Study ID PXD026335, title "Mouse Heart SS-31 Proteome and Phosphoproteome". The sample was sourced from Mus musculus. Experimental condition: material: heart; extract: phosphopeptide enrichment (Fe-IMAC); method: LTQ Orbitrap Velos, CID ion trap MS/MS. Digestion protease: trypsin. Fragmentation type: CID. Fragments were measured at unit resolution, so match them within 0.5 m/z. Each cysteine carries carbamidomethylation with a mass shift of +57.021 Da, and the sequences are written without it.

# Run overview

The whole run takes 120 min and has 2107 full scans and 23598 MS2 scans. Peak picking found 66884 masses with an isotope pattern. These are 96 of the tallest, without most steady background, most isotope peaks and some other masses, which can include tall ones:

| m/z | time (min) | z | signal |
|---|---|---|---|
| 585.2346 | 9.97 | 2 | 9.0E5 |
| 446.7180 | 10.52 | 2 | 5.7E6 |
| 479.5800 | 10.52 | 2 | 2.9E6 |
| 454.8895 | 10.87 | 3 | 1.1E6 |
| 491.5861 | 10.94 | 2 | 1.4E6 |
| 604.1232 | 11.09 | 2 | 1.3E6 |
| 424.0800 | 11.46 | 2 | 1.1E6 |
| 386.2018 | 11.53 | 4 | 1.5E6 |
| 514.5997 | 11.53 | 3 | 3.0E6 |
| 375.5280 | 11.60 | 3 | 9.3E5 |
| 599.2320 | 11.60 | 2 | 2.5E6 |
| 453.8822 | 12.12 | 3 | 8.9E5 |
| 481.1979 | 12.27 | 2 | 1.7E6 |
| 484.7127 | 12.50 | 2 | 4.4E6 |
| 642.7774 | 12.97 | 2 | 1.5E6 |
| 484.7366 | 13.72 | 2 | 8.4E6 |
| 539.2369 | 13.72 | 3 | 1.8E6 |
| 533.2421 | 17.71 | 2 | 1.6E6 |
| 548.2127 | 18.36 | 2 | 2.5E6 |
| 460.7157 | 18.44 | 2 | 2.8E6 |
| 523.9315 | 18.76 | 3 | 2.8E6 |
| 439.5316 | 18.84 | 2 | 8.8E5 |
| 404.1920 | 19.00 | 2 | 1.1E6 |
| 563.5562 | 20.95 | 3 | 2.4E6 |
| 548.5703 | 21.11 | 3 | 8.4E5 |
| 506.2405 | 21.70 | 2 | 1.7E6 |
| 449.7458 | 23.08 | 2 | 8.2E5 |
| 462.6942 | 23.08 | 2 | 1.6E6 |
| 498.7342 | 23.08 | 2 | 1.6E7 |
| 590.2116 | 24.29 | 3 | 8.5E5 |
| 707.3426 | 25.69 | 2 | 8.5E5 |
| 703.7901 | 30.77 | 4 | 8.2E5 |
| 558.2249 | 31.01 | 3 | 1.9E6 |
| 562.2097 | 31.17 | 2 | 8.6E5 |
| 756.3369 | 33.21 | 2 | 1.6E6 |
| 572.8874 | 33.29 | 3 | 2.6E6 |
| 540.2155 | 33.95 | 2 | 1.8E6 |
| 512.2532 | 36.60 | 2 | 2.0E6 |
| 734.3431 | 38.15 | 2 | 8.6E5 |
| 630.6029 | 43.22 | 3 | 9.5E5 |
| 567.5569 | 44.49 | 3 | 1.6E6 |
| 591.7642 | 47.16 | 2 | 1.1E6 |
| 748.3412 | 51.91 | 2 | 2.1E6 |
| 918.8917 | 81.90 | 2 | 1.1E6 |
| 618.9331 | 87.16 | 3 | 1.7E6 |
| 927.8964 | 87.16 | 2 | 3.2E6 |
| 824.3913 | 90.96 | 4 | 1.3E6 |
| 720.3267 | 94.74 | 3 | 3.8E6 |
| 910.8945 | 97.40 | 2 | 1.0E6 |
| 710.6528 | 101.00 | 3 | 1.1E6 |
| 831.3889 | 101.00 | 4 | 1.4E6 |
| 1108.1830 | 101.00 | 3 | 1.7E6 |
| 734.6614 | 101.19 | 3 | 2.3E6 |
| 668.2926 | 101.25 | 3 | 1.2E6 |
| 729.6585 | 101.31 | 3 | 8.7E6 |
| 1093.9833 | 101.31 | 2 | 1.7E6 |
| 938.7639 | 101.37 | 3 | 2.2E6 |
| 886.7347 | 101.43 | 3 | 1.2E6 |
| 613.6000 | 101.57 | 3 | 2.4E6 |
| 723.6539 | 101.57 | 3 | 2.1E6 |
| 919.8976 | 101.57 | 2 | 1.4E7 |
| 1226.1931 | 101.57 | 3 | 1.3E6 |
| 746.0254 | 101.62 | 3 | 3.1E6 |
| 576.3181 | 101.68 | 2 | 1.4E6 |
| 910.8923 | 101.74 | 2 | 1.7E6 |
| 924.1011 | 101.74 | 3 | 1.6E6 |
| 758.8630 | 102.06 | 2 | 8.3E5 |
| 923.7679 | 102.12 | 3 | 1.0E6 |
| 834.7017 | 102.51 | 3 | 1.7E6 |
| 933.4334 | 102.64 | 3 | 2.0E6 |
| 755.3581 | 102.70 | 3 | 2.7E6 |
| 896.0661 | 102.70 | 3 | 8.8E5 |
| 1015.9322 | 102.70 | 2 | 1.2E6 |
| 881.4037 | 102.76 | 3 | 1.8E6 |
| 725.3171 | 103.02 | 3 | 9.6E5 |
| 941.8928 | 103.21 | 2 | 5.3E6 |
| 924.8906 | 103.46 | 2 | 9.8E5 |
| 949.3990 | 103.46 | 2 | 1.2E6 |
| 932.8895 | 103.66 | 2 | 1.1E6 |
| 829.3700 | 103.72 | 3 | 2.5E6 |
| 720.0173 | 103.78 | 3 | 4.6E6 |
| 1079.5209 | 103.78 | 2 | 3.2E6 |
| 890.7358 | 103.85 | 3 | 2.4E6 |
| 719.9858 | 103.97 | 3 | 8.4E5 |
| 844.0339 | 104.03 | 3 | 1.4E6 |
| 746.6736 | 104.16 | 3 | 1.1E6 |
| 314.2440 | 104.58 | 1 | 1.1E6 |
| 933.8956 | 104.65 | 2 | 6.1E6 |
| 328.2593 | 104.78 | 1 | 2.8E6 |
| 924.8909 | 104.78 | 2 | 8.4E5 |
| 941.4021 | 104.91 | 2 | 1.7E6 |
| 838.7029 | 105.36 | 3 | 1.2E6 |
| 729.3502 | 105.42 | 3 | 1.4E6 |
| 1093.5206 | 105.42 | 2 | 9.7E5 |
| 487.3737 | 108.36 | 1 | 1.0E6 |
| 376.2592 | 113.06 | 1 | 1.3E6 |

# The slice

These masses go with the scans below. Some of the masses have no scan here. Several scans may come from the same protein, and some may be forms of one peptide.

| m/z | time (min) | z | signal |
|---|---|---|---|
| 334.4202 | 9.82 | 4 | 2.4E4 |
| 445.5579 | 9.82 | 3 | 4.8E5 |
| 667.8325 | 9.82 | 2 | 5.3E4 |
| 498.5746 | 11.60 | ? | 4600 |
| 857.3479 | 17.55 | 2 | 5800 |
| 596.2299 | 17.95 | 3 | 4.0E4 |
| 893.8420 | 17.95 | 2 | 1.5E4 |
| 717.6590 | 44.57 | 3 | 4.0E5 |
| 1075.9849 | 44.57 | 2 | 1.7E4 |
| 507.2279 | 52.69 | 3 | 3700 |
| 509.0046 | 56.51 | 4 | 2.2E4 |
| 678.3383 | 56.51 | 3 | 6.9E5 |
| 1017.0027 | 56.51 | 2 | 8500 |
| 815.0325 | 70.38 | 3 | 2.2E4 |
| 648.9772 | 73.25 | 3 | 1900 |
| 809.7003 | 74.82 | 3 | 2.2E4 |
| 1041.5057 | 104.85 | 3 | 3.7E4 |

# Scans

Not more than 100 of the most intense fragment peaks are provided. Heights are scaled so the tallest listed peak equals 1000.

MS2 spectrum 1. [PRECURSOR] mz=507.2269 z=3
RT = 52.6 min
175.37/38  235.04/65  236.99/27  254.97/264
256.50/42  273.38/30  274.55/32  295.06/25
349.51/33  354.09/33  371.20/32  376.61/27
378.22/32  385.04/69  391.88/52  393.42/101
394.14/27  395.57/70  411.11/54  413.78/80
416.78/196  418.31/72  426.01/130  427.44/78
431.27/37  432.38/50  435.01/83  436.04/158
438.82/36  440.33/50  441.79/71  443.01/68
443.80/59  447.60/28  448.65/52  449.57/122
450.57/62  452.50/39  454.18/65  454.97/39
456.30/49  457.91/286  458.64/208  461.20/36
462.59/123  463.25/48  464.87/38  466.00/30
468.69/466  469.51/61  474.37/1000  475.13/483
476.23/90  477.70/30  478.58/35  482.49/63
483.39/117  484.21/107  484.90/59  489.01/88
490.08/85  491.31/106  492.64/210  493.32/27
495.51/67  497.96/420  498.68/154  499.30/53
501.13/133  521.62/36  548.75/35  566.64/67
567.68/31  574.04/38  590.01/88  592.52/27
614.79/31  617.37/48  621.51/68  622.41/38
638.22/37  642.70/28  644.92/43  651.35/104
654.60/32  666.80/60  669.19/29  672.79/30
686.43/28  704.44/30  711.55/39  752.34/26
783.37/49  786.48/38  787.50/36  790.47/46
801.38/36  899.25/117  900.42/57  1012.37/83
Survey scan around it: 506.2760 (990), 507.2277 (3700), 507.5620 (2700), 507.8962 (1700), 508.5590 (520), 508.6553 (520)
Ranked matches: {"SSS[Phospho]HGDTFLPHVR": "uncertain", "S[Phospho]SSHGDTFLPHVR": "outside chance", "SS[Phospho]SHGDTFLPHVR": "outside chance"}
Localization is not certain.
Labelled peaks, assuming the first: 474.37 is p-H3PO4^3+, 497.96 is b9-H2O^2+, 457.91 is b9-H3PO4^2+, 254.97 is y4^2+, 492.64 is y8^2+, 449.57 is y11^3+ or b12^3+, 899.25 is b8, 491.31 is y4-NH3, 651.35 is b6, 590.01 is y10^2+, 1012.37 is b9, 621.51 is y5, 900.42 is b8 isotope, 801.38 is b8-H3PO4, 752.34 is b7

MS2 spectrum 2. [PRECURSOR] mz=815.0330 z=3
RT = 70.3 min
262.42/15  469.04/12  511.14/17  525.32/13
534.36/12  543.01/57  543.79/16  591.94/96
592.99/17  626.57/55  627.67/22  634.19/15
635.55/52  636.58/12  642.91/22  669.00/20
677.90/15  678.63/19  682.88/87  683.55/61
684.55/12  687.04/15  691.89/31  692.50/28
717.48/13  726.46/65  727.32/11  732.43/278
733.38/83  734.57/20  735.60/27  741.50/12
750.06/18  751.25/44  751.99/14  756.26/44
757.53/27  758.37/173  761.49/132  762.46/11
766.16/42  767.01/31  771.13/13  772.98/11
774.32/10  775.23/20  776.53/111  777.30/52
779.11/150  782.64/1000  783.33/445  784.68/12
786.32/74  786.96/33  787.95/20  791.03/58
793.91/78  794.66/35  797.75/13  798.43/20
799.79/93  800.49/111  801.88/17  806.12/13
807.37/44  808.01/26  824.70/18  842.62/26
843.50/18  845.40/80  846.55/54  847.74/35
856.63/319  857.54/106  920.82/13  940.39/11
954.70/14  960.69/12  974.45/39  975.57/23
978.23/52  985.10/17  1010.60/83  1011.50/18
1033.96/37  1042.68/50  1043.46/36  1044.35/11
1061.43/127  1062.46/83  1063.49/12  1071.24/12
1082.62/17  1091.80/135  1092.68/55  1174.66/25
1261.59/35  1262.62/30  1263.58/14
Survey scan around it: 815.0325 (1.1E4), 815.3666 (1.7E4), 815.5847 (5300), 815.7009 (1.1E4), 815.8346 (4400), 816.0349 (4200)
Ranked matches: {"RM[Oxidation]S[Phospho]REPTLDSISELPEEDSR": "uncertain", "RM[Oxidation]SREPT[Phospho]LDSISELPEEDSR": "outside chance"}
Localization is not certain.
Labelled peaks, assuming the first: 782.64 is p-H3PO4^3+, 856.63 is b14^2+, 732.43 is y6, 1091.80 is b18^2+, 1061.43 is y9, 591.94 is b9^2+, 799.79 is b13^2+, 682.88 is b11-H2O^2+, 733.38 is y6 isotope, 1062.46 is y9 isotope, 845.40 is y7, 543.01 is b9-H3PO4^2+, 846.55 is y7 isotope, 1042.68 is b18-H3PO4^2+, 756.26 is b5, 807.37 is b14-H3PO4^2+, 974.45 is y8, 1033.96 is b17^2+, 1261.59 is y11, 691.89 is b11^2+, 1262.62 is y11 isotope, 735.60 is b12^2+, 1174.66 is y10, 975.57 is y8 isotope, 642.91 is b11-H3PO4^2+

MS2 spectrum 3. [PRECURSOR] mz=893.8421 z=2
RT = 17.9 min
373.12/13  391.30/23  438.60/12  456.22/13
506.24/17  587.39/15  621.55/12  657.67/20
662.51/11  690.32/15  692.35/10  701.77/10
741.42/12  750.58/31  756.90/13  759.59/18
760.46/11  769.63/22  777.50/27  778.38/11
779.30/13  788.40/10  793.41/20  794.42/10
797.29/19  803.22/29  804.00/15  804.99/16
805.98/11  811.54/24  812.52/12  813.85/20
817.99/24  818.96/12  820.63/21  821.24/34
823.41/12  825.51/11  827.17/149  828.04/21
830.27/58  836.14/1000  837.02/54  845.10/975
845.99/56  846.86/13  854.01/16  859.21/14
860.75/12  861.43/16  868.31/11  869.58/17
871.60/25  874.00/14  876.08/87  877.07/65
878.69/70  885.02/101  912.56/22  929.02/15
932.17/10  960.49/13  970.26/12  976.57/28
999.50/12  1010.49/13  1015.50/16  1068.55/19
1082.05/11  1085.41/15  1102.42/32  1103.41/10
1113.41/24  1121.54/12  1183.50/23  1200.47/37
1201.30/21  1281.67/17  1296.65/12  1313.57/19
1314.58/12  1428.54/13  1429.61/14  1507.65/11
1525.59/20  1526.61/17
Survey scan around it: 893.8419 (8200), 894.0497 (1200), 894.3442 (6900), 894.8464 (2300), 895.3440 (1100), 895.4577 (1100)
Ranked matches: {"TGEADLSHTSS[Phospho]DDESR": "probable", "TGEADLSHTS[Phospho]SDDESR": "outside chance"}
Localization is not certain.
Labelled peaks, assuming the first: 845.10 is p-H3PO4^2+, 885.02 is p-H2O^2+, 878.69 is y8-H3PO4, 1200.47 is y10, 1102.42 is y10-H3PO4, 750.58 is y13^2+, 976.57 is y8, 777.50 is y7-H3PO4, 1113.41 is y9, 811.54 is b8, 391.30 is y3, 912.56 is b9, 1201.30 is y10 isotope, 793.41 is b8-H2O, 1525.59 is b14, 1068.55 is b11-H3PO4, 1526.61 is b14 isotope, 812.52 is b8 isotope, 778.38 is y7-H3PO4 isotope, 794.42 is b8-H2O isotope, 1103.41 is y10-H3PO4 isotope

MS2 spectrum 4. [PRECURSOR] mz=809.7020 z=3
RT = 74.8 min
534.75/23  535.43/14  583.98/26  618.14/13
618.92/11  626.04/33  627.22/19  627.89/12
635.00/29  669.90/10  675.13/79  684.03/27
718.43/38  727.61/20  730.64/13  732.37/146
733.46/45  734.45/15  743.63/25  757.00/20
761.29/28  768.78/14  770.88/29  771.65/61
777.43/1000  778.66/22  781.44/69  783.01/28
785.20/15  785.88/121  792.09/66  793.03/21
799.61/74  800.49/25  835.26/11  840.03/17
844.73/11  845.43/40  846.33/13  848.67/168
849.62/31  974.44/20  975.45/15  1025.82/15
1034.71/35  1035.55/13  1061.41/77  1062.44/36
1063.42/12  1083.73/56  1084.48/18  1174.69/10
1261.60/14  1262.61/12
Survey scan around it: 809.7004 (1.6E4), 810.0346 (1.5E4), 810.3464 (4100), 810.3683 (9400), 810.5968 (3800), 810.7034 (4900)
Ranked matches: {"RMS[Phospho]REPTLDSISELPEEDSR": "uncertain", "RMSREPT[Phospho]LDSISELPEEDSR": "outside chance"}
Localization is not certain.
Labelled peaks, assuming the first: 777.43 is p-H3PO4^3+, 848.67 is b14^2+, 732.37 is y6, 1061.41 is y9, 799.61 is b14-H3PO4^2+, 792.09 is b13^2+, 1083.73 is b18^2+, 733.46 is y6 isotope, 845.43 is y7, 1062.44 is y9 isotope, 1034.71 is b18-H3PO4^2+, 635.00 is b11-H3PO4^2+, 684.03 is b11^2+, 583.98 is b9^2+, 534.75 is b9-H3PO4^2+, 846.33 is y7 isotope

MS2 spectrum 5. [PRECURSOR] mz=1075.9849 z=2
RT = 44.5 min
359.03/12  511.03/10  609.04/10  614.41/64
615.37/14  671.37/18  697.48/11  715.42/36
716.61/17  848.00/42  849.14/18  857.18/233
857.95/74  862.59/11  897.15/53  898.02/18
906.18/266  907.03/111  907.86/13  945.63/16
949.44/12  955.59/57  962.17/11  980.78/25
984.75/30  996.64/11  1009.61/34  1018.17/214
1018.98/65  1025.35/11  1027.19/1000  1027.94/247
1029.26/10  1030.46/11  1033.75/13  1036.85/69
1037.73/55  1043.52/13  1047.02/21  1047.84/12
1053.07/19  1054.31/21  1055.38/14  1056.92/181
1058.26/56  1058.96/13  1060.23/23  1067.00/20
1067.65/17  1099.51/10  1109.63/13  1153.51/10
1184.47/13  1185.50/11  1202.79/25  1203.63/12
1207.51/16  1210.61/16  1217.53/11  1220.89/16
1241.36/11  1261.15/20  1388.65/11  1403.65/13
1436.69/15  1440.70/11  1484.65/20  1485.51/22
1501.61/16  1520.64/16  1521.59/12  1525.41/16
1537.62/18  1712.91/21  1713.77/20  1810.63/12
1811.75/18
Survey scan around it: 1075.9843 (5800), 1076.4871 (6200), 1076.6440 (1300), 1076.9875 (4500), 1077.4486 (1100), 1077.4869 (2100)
Ranked matches: {"LQVPGGDS[Phospho]DEETKTPSASPR": "probable"}
Labelled peaks: 1027.19 is p-H3PO4^2+, 906.18 is y17^2+, 857.18 is y17-H3PO4^2+ or y16^2+, 614.41 is y6, 955.59 is y18^2+, 848.00 is b17-H3PO4^2+, 715.42 is y7, 1202.79 is y11, 1485.51 is y13 isotope, 1712.91 is y17-H3PO4, 1484.65 is y13, 1067.00 is p-H2O^2+, 716.61 is y7 isotope, 1210.61 is b12-H3PO4, 615.37 is y6 isotope, 1109.63 is b11-H3PO4, 1203.63 is y11 isotope

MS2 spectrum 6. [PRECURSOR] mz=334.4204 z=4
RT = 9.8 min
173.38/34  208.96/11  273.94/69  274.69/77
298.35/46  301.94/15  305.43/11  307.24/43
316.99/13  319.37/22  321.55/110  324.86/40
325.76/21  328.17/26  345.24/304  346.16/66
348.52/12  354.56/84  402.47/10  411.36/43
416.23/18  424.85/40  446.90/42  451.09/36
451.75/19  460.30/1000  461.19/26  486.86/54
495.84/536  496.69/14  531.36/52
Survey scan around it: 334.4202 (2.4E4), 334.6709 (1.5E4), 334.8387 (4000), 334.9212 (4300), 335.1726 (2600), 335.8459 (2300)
Ranked matches: {"KKS[Phospho]HTGEAAAVR": "probable", "KKSHT[Phospho]GEAAAVR": "outside chance"}
Localization is not certain.
Labelled peaks, assuming the first: 460.30 is b8^2+, 495.84 is b9^2+, 345.24 is y3, 411.36 is b8-H3PO4^2+, 446.90 is b9-H3PO4^2+, 424.85 is b7^2+

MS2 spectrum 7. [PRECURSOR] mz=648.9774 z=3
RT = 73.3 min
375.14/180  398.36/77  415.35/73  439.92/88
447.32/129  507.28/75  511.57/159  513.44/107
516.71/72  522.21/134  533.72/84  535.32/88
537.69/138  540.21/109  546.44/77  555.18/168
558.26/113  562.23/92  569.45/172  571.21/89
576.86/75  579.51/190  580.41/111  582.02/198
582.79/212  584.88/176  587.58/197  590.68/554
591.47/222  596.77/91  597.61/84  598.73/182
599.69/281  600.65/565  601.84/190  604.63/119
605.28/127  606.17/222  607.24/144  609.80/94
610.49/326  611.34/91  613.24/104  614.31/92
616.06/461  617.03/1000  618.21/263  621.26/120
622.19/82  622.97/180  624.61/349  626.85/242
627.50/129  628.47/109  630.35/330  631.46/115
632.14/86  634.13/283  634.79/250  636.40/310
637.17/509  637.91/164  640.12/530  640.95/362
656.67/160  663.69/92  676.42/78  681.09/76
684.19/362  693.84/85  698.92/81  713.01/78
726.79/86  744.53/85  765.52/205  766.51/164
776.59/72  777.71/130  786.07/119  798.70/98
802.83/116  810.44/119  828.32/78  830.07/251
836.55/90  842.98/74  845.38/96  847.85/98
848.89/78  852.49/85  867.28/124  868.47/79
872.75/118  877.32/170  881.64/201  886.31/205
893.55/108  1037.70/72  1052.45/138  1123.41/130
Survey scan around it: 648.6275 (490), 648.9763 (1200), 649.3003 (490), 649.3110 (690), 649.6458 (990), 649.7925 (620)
Ranked matches: {"RSS[Phospho]LIETGQGAEGGFSLR": "uncertain", "RS[Phospho]SLIETGQGAEGGFSLR": "uncertain", "RSSLIET[Phospho]GQGAEGGFSLR": "outside chance"}
Localization is not certain.
Labelled peaks, assuming the first: 590.68 is y12^2+ or b11^2+, 637.17 is b5, 616.06 is p-H3PO4^3+, 684.19 is b13^2+, 636.40 is y6, 765.52 is y7, 579.51 is y5, 375.14 is y3, 511.57 is y10^2+, 1052.45 is b9, 522.21 is y4, 447.32 is y9^2+, 786.07 is b15^2+, 893.55 is y9, 836.55 is y8, 546.44 is b10-H2O^2+, 507.28 is b4-NH3

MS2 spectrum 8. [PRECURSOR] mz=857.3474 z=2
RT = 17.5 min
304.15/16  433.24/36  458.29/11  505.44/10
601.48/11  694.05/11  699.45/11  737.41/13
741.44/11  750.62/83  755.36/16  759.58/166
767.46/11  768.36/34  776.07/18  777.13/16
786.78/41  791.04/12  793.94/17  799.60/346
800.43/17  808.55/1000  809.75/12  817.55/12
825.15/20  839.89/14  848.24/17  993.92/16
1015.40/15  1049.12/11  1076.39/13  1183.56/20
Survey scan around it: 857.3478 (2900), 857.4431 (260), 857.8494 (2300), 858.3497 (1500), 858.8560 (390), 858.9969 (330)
Ranked matches: {"AAAQYSS[Phospho]QKS[Phospho]VEER": "uncertain", "AAAQYS[Phospho]SQKS[Phospho]VEER": "uncertain", "AAAQY[Phospho]SSQKS[Phospho]VEER": "outside chance"}
Localization is not certain.
Labelled peaks, assuming the first: 808.55 is p-H3PO4^2+, 759.58 is b7, 750.62 is y11^2+, 786.78 is y12^2+, 433.24 is y3, 1183.56 is b11-H3PO4

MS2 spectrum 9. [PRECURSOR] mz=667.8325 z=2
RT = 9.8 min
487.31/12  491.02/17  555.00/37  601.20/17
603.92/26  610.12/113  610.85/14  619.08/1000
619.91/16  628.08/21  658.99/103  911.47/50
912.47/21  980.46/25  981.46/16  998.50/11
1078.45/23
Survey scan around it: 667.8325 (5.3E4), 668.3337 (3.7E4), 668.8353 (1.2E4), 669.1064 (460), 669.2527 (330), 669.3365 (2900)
Ranked matches: {"KKS[Phospho]HTGEAAAVR": "favoured", "KKSHT[Phospho]GEAAAVR": "outside chance"}
Localization is not certain.
Labelled peaks, assuming the first: 619.08 is p-H3PO4^2+, 658.99 is p-H2O^2+, 911.47 is y9, 555.00 is y11-H3PO4^2+, 603.92 is y11^2+, 980.46 is y10-H3PO4, 1078.45 is y10, 912.47 is y9 isotope, 981.46 is y10-H3PO4 isotope, 487.31 is y5

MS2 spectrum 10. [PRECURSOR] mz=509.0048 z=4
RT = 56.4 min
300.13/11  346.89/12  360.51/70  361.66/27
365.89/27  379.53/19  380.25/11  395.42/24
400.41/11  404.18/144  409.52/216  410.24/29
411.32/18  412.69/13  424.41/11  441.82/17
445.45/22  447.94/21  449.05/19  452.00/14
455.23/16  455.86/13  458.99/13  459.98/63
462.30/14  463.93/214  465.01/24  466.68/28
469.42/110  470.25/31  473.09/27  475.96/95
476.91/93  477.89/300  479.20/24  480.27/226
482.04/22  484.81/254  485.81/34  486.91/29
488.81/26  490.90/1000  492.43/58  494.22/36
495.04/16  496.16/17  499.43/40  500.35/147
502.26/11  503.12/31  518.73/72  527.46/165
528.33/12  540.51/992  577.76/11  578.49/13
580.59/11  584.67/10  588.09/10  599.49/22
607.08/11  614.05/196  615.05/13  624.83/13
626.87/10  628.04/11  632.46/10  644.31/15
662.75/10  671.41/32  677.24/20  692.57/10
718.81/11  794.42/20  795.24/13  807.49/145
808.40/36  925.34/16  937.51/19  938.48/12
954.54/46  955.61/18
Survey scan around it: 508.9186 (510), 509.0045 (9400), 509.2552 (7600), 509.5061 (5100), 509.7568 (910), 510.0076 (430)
Ranked matches: {"LHVVENDFVGRQS[Phospho]PVTR": "probable", "LHVVENDFVGRQSPVT[Phospho]R": "outside chance"}
Localization is not certain.
Labelled peaks, assuming the first: 490.90 is y8^2+, 540.51 is y9^2+, 477.89 is b8^2+, 484.81 is p-H3PO4^4+, 409.52 is y10^3+, 614.05 is y10^2+, 527.46 is b9^2+, 807.49 is b7, 404.18 is b7^2+, 954.54 is b8, 808.40 is b7 isotope, 671.41 is y11^2+, 955.61 is b8 isotope

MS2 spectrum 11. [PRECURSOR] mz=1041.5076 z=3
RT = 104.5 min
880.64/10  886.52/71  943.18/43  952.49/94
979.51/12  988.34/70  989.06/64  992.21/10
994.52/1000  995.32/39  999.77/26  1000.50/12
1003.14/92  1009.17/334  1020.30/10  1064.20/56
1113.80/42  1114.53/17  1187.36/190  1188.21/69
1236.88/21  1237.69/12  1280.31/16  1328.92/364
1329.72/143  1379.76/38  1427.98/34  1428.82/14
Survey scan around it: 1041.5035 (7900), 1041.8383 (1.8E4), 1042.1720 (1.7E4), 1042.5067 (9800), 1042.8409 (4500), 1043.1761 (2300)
Ranked matches: {"TS[Phospho]PTPSVFVELGEEELEAVTARPEAVER": "favoured", "TSPT[Phospho]PSVFVELGEEELEAVTARPEAVER": "outside chance", "T[Phospho]SPTPSVFVELGEEELEAVTARPEAVER": "outside chance"}
Localization is not certain.
Labelled peaks, assuming the first: 1328.92 is y24^2+, 1009.17 is p-H3PO4^3+, 1187.36 is y21^2+, 952.49 is y26^3+, 1064.20 is y19^2+, 943.18 is y17^2+, 1113.80 is y20^2+, 1427.98 is y26^2+, 999.77 is y18^2+, 1236.88 is y22^2+

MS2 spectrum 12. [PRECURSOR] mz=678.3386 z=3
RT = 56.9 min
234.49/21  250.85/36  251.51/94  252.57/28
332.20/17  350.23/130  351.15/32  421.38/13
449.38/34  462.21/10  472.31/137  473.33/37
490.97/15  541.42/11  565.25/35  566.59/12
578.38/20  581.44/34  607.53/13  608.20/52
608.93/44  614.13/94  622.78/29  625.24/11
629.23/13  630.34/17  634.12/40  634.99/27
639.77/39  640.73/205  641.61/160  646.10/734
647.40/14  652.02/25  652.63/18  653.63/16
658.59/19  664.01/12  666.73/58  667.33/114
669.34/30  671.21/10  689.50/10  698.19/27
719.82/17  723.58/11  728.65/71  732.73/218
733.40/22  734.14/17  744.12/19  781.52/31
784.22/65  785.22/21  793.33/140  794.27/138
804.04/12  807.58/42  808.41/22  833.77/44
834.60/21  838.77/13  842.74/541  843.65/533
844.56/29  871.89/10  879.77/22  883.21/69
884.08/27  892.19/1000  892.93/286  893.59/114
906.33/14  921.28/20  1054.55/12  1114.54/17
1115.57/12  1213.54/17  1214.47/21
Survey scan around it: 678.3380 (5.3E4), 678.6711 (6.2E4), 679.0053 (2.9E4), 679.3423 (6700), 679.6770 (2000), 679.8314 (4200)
Ranked matches: {"LHVVENDFVGRQS[Phospho]PVTR": "secure"}
Labelled peaks: 892.19 is y15^2+, 646.10 is p-H3PO4^3+, 842.74 is y14^2+, 732.73 is b13-H3PO4^2+, 640.73 is y16^3+, 793.33 is y13^2+ or y14-H3PO4^2+, 472.31 is y4, 350.23 is b3, 614.13 is y10^2+, 728.65 is y12^2+, 807.58 is b7, 634.12 is b11^2+, 473.33 is y4 isotope, 449.38 is b4, 351.15 is b3 isotope, 669.34 is y6-H3PO4, 698.19 is b12^2+, 808.41 is b7 isotope, 879.77 is b15^2+, 578.38 is b5

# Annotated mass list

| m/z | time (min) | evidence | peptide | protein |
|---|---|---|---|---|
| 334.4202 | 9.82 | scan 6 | KKS[Phospho]HTGEAAAVR (site uncertain) | Bcl2l13 |
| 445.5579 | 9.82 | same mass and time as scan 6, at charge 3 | KKS[Phospho]HTGEAAAVR (site uncertain) | Bcl2l13 |
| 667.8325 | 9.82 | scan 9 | KKS[Phospho]HTGEAAAVR (site uncertain) | Bcl2l13 |
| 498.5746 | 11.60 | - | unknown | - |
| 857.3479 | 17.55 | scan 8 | AAAQYSS[Phospho]QKS[Phospho]VEER (site uncertain) | Pkp2 |
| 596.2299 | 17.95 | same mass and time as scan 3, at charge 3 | TGEADLSHTSS[Phospho]DDESR (site uncertain) | Obscn |
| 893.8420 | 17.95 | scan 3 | TGEADLSHTSS[Phospho]DDESR (site uncertain) | Obscn |
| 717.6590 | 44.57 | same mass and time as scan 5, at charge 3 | LQVPGGDS[Phospho]DEETKTPSASPR | Obscn |
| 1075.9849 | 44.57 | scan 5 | LQVPGGDS[Phospho]DEETKTPSASPR | Obscn |
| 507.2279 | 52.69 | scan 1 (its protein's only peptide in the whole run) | SSS[Phospho]HGDTFLPHVR (site uncertain) | Frmd5 (rests on one peptide) |
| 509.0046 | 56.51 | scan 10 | LHVVENDFVGRQS[Phospho]PVTR (site uncertain) | Pkp2 |
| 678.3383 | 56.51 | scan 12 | LHVVENDFVGRQS[Phospho]PVTR | Pkp2 |
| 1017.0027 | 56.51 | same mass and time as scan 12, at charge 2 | LHVVENDFVGRQS[Phospho]PVTR | Pkp2 |
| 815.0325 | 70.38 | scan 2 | RM[Oxidation]S[Phospho]REPTLDSISELPEEDSR (site uncertain) | Obscn |
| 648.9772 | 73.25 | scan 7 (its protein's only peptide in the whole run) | RSS[Phospho]LIETGQGAEGGFSLR (site uncertain) | Rgs3 (rests on one peptide) |
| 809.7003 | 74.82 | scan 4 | RMS[Phospho]REPTLDSISELPEEDSR (site uncertain) | Obscn |
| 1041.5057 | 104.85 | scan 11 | TS[Phospho]PTPSVFVELGEEELEAVTARPEAVER (site uncertain) | Bcl2l13 |

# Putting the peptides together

- Scans 2, 3, 4 and 5: 3 peptides of Obscurin (Obscn, A2AAJ9). These scans cover residues 5697-5716, 5744-5759 and 6505-6524 of its 8886 residues.
- Scans 6, 9 and 11: 2 peptides of Bcl-2-like protein 13 (Bcl2l13, P59017). These scans cover residues 342-369 and 385-396 of its 434 residues.
- Scans 8, 10 and 12: 2 peptides of Plakophilin-2 (Pkp2, Q9CQ73). These scans cover residues 90-106 and 126-139 of its 795 residues.